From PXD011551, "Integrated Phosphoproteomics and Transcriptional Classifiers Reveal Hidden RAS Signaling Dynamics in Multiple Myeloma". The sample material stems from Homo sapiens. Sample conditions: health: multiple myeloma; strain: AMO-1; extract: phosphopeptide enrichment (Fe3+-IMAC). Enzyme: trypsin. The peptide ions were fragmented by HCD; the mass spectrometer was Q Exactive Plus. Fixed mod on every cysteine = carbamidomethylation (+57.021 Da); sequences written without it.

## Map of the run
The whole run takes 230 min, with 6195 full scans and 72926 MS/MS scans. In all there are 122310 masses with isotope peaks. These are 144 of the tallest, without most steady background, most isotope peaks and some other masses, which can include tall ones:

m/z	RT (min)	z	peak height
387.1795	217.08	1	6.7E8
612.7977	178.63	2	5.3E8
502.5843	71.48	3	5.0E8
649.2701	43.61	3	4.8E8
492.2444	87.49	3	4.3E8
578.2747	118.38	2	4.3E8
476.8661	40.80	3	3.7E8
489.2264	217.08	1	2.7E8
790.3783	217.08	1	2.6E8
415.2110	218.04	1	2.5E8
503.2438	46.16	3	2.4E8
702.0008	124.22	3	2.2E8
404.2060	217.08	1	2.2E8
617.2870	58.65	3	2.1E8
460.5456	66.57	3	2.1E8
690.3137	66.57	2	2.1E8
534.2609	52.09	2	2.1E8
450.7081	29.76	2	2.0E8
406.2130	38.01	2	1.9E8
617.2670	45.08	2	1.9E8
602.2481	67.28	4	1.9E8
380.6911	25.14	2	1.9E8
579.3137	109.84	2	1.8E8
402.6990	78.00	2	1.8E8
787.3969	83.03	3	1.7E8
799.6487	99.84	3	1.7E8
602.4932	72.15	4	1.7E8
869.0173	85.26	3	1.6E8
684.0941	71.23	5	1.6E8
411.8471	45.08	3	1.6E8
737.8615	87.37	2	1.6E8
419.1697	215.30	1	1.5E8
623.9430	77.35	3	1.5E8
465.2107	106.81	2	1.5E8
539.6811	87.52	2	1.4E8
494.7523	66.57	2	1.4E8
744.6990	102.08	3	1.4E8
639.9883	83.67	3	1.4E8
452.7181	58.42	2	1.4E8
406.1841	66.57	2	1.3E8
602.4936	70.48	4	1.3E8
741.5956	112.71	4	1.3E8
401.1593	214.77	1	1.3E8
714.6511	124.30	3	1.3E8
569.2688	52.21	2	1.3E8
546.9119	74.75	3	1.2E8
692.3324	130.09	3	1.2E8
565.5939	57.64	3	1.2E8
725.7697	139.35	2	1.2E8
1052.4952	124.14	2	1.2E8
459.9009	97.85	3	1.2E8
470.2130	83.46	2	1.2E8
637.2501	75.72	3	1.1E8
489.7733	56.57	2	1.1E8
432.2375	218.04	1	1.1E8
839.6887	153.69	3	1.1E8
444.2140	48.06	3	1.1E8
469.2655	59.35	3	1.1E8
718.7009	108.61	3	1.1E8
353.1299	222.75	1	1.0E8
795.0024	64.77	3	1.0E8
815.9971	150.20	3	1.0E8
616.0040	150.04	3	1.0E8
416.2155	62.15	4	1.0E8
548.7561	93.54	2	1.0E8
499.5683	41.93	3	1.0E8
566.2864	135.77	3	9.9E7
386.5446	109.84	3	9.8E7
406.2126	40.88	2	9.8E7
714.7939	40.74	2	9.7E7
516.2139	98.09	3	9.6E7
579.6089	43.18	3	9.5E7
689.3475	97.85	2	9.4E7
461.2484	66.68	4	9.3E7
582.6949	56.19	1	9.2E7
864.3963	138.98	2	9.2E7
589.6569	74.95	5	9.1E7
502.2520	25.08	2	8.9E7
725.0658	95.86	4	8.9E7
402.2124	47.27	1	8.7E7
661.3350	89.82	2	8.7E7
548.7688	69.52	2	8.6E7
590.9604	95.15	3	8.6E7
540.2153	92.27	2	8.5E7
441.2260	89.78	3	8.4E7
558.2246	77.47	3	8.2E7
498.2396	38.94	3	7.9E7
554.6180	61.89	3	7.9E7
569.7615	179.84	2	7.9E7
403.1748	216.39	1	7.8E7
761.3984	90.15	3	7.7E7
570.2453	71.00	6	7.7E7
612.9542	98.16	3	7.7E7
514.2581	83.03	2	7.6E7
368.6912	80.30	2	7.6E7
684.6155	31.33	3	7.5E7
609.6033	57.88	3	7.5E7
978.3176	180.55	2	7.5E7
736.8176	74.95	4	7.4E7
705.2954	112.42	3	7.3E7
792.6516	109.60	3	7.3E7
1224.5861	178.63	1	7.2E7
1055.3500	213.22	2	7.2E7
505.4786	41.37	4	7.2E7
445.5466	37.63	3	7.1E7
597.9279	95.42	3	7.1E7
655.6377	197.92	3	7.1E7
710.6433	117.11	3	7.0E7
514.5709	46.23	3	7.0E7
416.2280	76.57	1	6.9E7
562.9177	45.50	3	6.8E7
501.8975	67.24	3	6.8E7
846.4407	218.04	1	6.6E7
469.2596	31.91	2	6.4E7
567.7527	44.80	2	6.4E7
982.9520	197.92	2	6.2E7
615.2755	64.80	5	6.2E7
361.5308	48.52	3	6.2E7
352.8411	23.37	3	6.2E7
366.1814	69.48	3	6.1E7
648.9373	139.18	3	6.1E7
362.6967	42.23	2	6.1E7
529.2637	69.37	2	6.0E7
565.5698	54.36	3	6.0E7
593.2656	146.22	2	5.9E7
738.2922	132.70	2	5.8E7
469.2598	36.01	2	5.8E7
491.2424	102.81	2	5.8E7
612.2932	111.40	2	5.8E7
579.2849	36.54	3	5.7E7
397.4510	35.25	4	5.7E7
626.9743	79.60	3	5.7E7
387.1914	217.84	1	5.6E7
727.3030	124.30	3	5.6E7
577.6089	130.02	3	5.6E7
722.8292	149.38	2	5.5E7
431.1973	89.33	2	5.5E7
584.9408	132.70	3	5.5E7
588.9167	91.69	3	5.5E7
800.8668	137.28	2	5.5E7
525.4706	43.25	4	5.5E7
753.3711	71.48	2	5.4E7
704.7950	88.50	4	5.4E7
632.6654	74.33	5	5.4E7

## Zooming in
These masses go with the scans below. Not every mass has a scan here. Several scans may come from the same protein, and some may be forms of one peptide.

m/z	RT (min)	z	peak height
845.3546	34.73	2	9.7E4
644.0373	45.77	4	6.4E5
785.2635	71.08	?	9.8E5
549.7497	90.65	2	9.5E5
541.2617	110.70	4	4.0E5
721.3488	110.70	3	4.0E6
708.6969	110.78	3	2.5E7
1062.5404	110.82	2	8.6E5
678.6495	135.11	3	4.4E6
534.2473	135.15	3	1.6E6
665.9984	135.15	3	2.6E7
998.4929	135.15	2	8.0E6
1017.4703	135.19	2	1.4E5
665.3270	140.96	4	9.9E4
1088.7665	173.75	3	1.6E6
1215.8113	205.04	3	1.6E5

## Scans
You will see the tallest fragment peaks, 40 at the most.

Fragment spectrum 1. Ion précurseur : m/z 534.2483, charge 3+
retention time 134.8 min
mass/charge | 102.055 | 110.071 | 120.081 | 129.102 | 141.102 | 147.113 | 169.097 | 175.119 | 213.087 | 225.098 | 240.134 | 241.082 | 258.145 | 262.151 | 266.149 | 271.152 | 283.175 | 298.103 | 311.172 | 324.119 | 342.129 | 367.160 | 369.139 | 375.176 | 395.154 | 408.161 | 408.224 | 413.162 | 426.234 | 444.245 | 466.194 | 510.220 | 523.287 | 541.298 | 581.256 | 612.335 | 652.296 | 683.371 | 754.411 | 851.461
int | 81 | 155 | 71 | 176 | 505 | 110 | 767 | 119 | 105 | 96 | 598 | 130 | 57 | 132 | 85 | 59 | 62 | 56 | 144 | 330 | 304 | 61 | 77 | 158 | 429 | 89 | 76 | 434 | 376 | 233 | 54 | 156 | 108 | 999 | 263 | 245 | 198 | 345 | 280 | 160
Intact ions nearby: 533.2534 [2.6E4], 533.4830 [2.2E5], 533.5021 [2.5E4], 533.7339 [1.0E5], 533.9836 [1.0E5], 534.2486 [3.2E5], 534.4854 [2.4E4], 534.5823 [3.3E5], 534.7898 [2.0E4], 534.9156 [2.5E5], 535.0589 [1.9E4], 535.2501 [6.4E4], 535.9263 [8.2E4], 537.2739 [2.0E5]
Annotated peaks: 102.06 = imm E, 129.10 = y1-18, 141.10 = internal-AP-28, 147.11 = y1, 169.10 = internal-AP, 240.13 = internal-APA, 241.08 = b2-98, 258.15 = y2-18, 266.15 = internal-APP, 271.15 = y5^2, 311.17 = internal-APAA, 342.13 = b3-98, 408.22 = internal-PAAPA, 413.16 = b4-98, 426.23 = y9^2, 444.25 = y4, 510.22 = b5-98, 523.29 = y5-18, 541.30 = y5, 581.26 = b6-98, 612.34 = y6, 652.30 = b7-98, 683.37 = y7, 754.41 = y8, 851.46 = y9
Peptide: [Acetyl]-S[Phospho]ETAPAAPAAAPPAEK
Confidence in the match: 70%
Close rivals: [Acetyl]-SET[Phospho]APAAPAAAPPAEK (prob. 30%)

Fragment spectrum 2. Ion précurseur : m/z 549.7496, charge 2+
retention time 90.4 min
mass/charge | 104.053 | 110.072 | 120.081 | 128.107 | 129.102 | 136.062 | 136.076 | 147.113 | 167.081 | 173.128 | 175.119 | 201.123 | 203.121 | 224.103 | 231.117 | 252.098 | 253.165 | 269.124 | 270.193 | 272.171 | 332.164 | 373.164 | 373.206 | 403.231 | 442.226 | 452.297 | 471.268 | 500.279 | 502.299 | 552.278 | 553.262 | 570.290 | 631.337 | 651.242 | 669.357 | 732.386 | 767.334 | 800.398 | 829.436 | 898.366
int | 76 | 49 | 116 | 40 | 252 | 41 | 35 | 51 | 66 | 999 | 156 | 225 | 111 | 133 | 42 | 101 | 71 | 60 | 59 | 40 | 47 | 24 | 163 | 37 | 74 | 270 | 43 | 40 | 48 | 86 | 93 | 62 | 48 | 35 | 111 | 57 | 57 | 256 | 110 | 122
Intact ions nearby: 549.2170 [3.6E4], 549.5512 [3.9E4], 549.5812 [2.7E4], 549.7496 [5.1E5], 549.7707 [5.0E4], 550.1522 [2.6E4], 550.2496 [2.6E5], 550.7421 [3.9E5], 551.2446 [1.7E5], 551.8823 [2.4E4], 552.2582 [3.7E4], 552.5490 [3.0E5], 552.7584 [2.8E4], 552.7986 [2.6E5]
Annotated peaks: 104.05 = imm M, 129.10 = y1-18, 147.11 = y1, 173.13 = a2, 201.12 = b2, 203.12 = internal-MV-28, 231.12 = internal-MV, 332.16 = b3, 373.21 = y3, 442.23 = y4-98, 570.29 = y5-98, 651.24 = y5-17, 669.36 = y6-98, 767.33 = y6, 800.40 = y7-98, 898.37 = y7
Peptide: SIMVQS[Phospho]PEK
Confidence in the match: 99%

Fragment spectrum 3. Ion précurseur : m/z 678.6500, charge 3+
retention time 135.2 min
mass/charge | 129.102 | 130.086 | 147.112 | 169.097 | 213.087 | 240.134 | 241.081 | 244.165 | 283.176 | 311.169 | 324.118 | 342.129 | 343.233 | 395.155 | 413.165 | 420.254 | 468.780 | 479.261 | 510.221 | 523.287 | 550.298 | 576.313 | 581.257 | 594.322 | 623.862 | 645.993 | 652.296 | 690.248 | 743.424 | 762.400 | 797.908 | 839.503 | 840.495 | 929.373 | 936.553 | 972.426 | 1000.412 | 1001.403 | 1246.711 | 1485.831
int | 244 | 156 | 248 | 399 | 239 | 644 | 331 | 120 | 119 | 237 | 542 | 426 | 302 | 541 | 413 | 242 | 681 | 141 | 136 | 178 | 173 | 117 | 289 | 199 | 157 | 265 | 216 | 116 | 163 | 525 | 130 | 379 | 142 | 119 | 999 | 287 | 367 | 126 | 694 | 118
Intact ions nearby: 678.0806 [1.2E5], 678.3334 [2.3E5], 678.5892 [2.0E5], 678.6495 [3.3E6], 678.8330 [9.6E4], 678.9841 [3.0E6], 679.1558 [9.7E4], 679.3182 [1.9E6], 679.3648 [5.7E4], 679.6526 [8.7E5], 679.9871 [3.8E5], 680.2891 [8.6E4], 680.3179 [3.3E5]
Annotated peaks: 129.10 = y1-18, 130.09 = y1-17, 147.11 = y1, 169.10 = internal-AP, 240.13 = internal-APA, 311.17 = internal-APAA, 343.23 = y3, 420.25 = y8^2, 468.78 = y9^2, 479.26 = internal-PAAPAA, 523.29 = internal-PPAEK, 594.32 = internal-PPAEKA, 623.86 = y13^2, 645.99 = parent-98^3, 690.25 = b7-98, 743.42 = y16^2, 839.50 = y8, 929.37 = b10-98, 936.55 = y9, 1000.41 = b11-98, 1246.71 = y13, 1485.83 = y16
Peptide: S[Phospho]ET[Phospho]APAAPAAAPPAEKAPVK
Confidence in the match: 90%

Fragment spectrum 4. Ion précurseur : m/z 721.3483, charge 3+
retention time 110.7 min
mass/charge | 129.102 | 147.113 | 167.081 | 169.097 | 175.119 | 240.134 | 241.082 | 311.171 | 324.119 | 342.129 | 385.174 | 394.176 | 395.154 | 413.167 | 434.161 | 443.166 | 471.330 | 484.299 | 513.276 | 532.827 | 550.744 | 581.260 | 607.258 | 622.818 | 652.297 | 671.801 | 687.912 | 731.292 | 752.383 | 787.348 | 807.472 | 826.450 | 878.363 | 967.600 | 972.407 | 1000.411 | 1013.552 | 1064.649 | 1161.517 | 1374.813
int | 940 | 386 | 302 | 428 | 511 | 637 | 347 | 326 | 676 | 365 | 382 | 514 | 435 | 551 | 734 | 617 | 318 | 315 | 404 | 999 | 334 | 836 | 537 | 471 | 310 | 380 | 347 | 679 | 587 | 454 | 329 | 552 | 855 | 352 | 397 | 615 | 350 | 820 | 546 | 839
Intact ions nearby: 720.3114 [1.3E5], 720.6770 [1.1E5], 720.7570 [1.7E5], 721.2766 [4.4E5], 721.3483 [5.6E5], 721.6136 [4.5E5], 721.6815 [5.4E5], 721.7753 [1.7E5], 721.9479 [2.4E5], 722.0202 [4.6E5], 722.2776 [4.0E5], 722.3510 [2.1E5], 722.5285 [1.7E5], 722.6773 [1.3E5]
Compared with scan 3, the neutral mass is about 128.09 Da heavier. Shared peaks include scan 3's y1. Moved by the same mass, divided by the ion's charge: scan 3's y3 to 471.33 (y4 here), y8 to 967.60 (y9 here), y8^2 to 484.30 (y9^2 here), y9 to 1064.65 (y10 here), y9^2 to 532.83 (y10^2 here).
Annotated peaks: 129.10 = y1-18, 147.11 = y1, 240.13 = internal-APA, 311.17 = internal-APAA, 471.33 = y4, 484.30 = y9^2, 532.83 = y10^2, 687.91 = y14^2, 807.47 = y17^2, 967.60 = y9, 1000.41 = b11-98, 1064.65 = y10, 1374.81 = y14
Peptide: S[Phospho]ET[Phospho]APAAPAAAPPAEKAPVKK
Confidence in the match: 90%

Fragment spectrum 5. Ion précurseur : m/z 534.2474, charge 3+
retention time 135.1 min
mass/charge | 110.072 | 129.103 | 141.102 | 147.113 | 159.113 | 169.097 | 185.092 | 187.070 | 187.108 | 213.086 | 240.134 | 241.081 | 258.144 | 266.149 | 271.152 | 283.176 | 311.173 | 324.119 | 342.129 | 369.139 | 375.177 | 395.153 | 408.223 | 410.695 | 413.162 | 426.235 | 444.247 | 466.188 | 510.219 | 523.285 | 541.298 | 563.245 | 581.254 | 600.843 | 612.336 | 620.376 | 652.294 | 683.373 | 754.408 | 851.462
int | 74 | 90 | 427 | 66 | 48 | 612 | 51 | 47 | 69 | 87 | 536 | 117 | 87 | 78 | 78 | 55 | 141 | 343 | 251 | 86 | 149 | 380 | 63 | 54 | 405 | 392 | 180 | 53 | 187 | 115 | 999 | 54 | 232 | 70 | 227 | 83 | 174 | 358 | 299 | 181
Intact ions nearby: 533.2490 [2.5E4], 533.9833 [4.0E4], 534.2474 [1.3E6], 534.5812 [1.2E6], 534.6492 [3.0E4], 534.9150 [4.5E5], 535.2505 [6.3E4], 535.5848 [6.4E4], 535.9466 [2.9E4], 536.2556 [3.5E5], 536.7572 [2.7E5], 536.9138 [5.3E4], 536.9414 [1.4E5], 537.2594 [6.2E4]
Annotated peaks: 129.10 = y1-18, 141.10 = internal-AP-28, 147.11 = y1, 169.10 = internal-AP, 240.13 = internal-APA, 241.08 = b2-98, 258.14 = y2-18, 266.15 = internal-APP, 271.15 = y5^2, 311.17 = internal-APAA, 342.13 = b3-98, 408.22 = internal-PAAPA, 413.16 = b4-98, 426.24 = y9^2, 444.25 = y4, 510.22 = b5-98, 523.29 = y5-18, 541.30 = y5, 581.25 = b6-98, 612.34 = y6, 652.29 = b7-98, 683.37 = y7, 754.41 = y8, 851.46 = y9
Peptide: [Acetyl]-S[Phospho]ETAPAAPAAAPPAEK
Confidence in the match: 60%
Close rivals: [Acetyl]-SET[Phospho]APAAPAAAPPAEK (prob. 35%)

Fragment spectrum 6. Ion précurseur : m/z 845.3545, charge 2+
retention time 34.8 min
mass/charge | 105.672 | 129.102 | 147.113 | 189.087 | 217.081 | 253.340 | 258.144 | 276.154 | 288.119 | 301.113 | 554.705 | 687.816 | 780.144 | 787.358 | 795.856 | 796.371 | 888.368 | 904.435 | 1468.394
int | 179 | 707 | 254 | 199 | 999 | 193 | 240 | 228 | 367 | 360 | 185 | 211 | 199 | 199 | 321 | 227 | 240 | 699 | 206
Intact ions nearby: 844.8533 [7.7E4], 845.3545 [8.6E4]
Annotated peaks: 129.10 = y1-18, 147.11 = y1, 189.09 = a2, 217.08 = b2, 258.14 = y2-18, 276.15 = y2, 288.12 = b3, 301.11 = internal-AND, 888.37 = b9, 904.44 = y8-98
Peptide: SEANDAVNSS[Phospho]TKEEK selected as M+1
Confidence in the match: 35%
Close rivals: SEANDAVNS[Phospho]STKEEK selected as M+1 (prob. 30%); SEANDAVNSST[Phospho]KEEK selected as M+1 (prob. 25%)

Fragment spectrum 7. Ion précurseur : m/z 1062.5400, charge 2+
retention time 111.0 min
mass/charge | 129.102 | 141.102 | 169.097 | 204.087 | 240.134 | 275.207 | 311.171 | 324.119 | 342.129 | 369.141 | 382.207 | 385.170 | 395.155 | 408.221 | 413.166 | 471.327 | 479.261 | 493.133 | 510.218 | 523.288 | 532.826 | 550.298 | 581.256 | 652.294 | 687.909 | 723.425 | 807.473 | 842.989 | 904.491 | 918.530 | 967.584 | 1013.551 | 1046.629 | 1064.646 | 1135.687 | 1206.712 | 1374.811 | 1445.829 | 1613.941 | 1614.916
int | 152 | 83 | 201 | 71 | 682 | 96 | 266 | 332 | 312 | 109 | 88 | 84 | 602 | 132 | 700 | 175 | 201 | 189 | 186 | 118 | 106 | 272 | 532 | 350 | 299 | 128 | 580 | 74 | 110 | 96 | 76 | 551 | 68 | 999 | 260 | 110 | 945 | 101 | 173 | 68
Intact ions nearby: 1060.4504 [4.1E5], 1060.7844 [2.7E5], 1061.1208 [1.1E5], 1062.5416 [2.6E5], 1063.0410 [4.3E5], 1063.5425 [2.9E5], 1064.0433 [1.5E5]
Against scan 4, the neutral mass is about 37.96 Da lighter. The peaks in common include scan 4's y4, y9, y10, y10^2, y14, y14^2 and y17^2.
Annotated peaks: 129.10 = y1-18, 141.10 = internal-AP-28, 169.10 = internal-AP, 240.13 = internal-APA, 275.21 = y2, 311.17 = internal-APAA, 342.13 = b3-98, 408.22 = internal-PAAPA, 413.17 = b4-98, 471.33 = y4, 479.26 = internal-PAAPAA, 493.13 = b4-18, 510.22 = b5-98, 523.29 = internal-PPAEK, 532.83 = y10^2, 581.26 = b6-98, 652.29 = b7-98, 687.91 = y14^2, 723.43 = y15^2, 807.47 = y17^2, 842.99 = y18^2, 967.58 = y9, 1013.55 = parent-98^2, 1046.63 = y10-18, 1064.65 = y10, 1135.69 = y11, 1206.71 = y12, 1374.81 = y14, 1445.83 = y15, 1613.94 = y17
Peptide: [Acetyl]-S[Phospho]ETAPAAPAAAPPAEKAPVKK
Confidence in the match: 85%
Close rivals: [Acetyl]-SET[Phospho]APAAPAAAPPAEKAPVKK (prob. 15%)

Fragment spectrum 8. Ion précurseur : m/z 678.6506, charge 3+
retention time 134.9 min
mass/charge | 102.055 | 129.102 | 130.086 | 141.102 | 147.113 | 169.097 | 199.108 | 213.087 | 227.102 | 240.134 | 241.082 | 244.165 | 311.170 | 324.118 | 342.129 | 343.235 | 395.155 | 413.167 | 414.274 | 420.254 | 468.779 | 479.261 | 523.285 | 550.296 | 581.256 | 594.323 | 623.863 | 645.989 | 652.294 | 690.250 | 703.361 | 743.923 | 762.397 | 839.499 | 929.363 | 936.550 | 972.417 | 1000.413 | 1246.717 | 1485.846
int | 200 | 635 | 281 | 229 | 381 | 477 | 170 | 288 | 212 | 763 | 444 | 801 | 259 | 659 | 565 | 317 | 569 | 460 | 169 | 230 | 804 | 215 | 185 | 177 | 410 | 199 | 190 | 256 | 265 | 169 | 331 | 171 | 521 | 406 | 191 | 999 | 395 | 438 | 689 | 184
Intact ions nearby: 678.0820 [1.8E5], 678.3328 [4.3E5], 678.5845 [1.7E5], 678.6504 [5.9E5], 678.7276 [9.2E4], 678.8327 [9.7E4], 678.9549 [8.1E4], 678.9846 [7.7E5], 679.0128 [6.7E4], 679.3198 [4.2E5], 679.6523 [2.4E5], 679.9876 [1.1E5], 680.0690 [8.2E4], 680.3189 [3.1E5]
The same precursor as scan 3 and at about the same time. Shared peaks include that scan's y3, y8, y8^2, y9, y9^2, y13, y13^2 and y16.
Annotated peaks: 102.06 = imm E, 129.10 = y1-18, 130.09 = y1-17, 147.11 = y1, 240.13 = internal-APA, 311.17 = internal-APAA, 343.24 = y3, 414.27 = y4, 420.25 = y8^2, 468.78 = y9^2, 479.26 = internal-PAAPAA, 523.29 = internal-PPAEK, 594.32 = internal-PPAEKA, 623.86 = y13^2, 645.99 = parent-98^3, 690.25 = b7-98, 839.50 = y8, 936.55 = y9, 1000.41 = b11-98, 1246.72 = y13, 1485.85 = y16
Peptide: S[Phospho]ET[Phospho]APAAPAAAPPAEKAPVK
Confidence in the match: 90%

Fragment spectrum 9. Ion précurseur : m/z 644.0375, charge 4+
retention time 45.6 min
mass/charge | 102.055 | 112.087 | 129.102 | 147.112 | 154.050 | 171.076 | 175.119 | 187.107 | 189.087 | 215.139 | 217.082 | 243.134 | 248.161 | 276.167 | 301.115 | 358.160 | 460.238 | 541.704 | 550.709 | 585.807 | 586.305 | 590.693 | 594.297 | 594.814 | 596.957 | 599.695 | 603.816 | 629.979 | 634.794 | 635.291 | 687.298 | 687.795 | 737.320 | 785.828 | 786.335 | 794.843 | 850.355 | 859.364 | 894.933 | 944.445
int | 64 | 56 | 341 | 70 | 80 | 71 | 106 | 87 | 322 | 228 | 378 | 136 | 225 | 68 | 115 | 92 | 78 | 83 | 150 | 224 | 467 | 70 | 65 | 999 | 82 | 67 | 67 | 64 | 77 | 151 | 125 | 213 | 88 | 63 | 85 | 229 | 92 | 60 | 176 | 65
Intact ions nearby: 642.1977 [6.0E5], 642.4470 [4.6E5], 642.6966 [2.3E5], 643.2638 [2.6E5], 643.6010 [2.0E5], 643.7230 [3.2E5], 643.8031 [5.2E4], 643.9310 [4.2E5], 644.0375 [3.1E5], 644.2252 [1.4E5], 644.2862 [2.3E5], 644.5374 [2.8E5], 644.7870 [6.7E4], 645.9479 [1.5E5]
Annotated peaks: 102.06 = imm E, 129.10 = y1-18, 147.11 = y1, 189.09 = a2, 217.08 = b2, 248.16 = y2, 301.12 = internal-AND, 460.24 = y4, 687.30 = b7, 894.93 = y16-98^2
Peptide: SEANDAVNS[Phospho]STKEEKGEEKPDTK
Confidence in the match: 25%
Close rivals: SEANDAVNSS[Phospho]TKEEKGEEKPDTK (prob. 20%); SEANDAVNSST[Phospho]KEEKGEEKPDTK (prob. 10%)

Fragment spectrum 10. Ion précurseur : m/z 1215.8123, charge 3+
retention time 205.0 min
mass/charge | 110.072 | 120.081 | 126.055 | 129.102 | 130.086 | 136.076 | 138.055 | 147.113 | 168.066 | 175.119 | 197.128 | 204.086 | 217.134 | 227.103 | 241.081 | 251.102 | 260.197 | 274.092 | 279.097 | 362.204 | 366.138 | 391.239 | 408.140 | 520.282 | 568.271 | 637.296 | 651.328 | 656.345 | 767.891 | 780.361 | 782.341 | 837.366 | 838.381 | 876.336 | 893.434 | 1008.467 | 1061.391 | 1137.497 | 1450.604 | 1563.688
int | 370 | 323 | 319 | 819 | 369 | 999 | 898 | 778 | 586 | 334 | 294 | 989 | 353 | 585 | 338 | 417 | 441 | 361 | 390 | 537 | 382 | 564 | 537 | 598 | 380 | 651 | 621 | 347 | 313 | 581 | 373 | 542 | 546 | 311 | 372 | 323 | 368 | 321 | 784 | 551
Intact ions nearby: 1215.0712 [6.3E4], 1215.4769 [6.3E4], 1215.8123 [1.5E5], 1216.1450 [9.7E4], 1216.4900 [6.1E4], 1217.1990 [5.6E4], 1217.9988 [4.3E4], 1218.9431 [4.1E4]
Annotated peaks: 110.07 = imm H, 129.10 = y1-18, 130.09 = y1-17, 136.08 = imm Y, 147.11 = y1, 251.10 = internal-SY, 260.20 = y2, 391.24 = y3, 520.28 = y4, 568.27 = b5, 637.30 = b6-98, 651.33 = y5, 780.36 = y6, 782.34 = y13-98^2, 893.43 = y7, 1008.47 = y8, 1061.39 = b9, 1137.50 = y9, 1450.60 = y12-98, 1563.69 = y13-98
Peptide: STEHLS[Phospho]PNDNENDTSYVIES[Phospho]DEDLEMEMLK selected as M+1
Confidence in the match: 70%
Close rivals: STEHLS[Phospho]PNDNEN[Deamidated]DTSYVIES[Phospho]DEDLEMEMLK (prob. 10%); STEHLS[Phospho]PNDN[Deamidated]ENDTSYVIES[Phospho]DEDLEMEMLK (prob. 5%)

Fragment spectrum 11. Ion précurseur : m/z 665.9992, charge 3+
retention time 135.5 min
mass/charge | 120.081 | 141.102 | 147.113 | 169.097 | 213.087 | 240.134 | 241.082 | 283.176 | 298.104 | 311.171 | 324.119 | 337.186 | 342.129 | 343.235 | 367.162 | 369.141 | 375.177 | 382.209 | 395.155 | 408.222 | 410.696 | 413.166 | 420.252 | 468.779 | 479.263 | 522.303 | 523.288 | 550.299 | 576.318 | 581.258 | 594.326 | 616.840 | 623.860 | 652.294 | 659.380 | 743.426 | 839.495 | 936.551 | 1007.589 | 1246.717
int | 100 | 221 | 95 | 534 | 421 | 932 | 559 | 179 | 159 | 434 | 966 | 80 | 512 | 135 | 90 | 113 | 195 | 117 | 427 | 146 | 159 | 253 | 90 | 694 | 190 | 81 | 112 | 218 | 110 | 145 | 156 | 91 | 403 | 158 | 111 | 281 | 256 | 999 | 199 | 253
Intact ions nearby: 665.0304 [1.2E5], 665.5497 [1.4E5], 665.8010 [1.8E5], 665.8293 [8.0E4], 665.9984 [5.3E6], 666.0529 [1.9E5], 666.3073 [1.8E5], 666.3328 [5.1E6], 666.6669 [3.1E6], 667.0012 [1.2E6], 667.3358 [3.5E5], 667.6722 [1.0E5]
Against scan 3, the neutral mass is about 37.95 Da lighter. The peaks in common include scan 3's y3, y8, y8^2, y9, y9^2, y13, y13^2 and y16^2.
Annotated peaks: 141.10 = internal-AP-28, 147.11 = y1, 169.10 = internal-AP, 240.13 = internal-APA, 241.08 = b2-98, 311.17 = internal-APAA, 337.19 = internal-PAAP, 342.13 = b3-98, 343.24 = y3, 408.22 = internal-PAAPA, 413.17 = b4-98, 420.25 = y8^2, 468.78 = y9^2, 479.26 = internal-PAAPAA, 523.29 = internal-PPAEK, 581.26 = b6-98, 594.33 = internal-PPAEKA, 623.86 = y13^2, 652.29 = b7-98, 659.38 = y14^2, 743.43 = y16^2, 839.50 = y8, 936.55 = y9, 1007.59 = y10, 1246.72 = y13
Peptide: [Acetyl]-S[Phospho]ETAPAAPAAAPPAEKAPVK
Confidence in the match: 90%
Close rivals: [Acetyl]-SET[Phospho]APAAPAAAPPAEKAPVK (prob. 10%)

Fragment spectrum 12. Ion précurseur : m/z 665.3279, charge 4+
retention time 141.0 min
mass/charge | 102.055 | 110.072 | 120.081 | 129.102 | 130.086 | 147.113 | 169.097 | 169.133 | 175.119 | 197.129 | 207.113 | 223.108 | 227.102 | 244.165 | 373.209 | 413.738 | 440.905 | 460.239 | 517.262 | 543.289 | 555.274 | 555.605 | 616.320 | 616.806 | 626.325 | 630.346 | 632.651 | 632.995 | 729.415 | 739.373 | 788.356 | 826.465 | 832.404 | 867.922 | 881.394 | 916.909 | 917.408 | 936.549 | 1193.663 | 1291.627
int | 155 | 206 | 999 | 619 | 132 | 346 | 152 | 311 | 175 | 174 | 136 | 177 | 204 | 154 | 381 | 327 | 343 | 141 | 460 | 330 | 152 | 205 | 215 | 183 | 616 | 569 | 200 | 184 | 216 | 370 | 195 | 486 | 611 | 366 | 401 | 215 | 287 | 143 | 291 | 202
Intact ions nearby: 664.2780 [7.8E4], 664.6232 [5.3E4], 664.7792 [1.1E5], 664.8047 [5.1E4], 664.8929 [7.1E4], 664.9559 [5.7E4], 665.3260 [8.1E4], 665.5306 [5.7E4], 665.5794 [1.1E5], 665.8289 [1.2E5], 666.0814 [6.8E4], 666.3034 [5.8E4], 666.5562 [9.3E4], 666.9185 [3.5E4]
Annotated peaks: 102.06 = imm E, 129.10 = y1-18, 130.09 = y1-17, 147.11 = y1, 169.10 = internal-AP, 169.13 = internal-PV-28, 197.13 = internal-PV, 227.10 = internal-PE, 373.21 = y3, 413.74 = y8^2, 460.24 = y4, 517.26 = y5, 543.29 = b9^2, 626.33 = b11-98^2, 630.35 = y6, 729.42 = y7, 739.37 = b13-98^2, 788.36 = b13^2, 826.47 = y8, 832.40 = b15-98^2, 867.92 = b16-98^2, 881.39 = b15^2, 916.91 = b16^2, 917.41 = b16^2 isotope
Peptide: RLEQTSVRDPS[Phospho]PEADAPVLGSPEK
Confidence in the match: 85%

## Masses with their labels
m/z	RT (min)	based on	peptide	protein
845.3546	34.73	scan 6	SEANDAVNSS[Phospho]TKEEK selected as M+1 (site uncertain)	CASC3
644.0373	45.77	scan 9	SEANDAVNS[Phospho]STKEEKGEEKPDTK (only a guess)	CASC3, if the peptide is right
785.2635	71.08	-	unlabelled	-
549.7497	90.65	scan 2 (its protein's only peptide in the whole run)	SIMVQS[Phospho]PEK	WRN (rests on one peptide)
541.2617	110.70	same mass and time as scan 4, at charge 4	S[Phospho]ET[Phospho]APAAPAAAPPAEKAPVKK	H1-2
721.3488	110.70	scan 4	S[Phospho]ET[Phospho]APAAPAAAPPAEKAPVKK	H1-2
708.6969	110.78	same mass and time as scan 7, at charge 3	[Acetyl]-S[Phospho]ETAPAAPAAAPPAEKAPVKK (site uncertain)	H1-2
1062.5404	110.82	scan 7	[Acetyl]-S[Phospho]ETAPAAPAAAPPAEKAPVKK (site uncertain)	H1-2
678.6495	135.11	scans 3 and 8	S[Phospho]ET[Phospho]APAAPAAAPPAEKAPVK	H1-2
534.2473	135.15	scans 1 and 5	[Acetyl]-S[Phospho]ETAPAAPAAAPPAEK (site uncertain)	H1-2
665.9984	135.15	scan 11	[Acetyl]-S[Phospho]ETAPAAPAAAPPAEKAPVK (site uncertain)	H1-2
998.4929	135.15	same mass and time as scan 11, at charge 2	[Acetyl]-S[Phospho]ETAPAAPAAAPPAEKAPVK (site uncertain)	H1-2
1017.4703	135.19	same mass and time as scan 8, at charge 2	S[Phospho]ET[Phospho]APAAPAAAPPAEKAPVK	H1-2
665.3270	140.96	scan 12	RLEQTSVRDPS[Phospho]PEADAPVLGSPEK	CASC3
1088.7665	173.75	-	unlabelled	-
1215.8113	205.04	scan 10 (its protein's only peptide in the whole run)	STEHLS[Phospho]PNDNENDTSYVIES[Phospho]DEDLEMEMLK selected as M+1 (uncertain)	WRN (rests on one peptide)

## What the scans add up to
- Scans 1, 3, 4, 5, 7, 8 and 11: 3 peptides of Histone H1.2 (H1-2, P16403). These scans cover residues 2-22 of its 213 residues.
- Scans 2 and 10: 2 peptides of Bifunctional 3'-5' exonuclease/ATP-dependent helicase WRN (WRN, Q14191). These scans cover residues 421-450 and 1128-1136 of its 1432 residues.
- Scans 6 and 12: 2 peptides of Protein CASC3 (CASC3, O15234). These scans cover residues 117-131 and 353-376 of its 703 residues. Scan 9 may belong here too.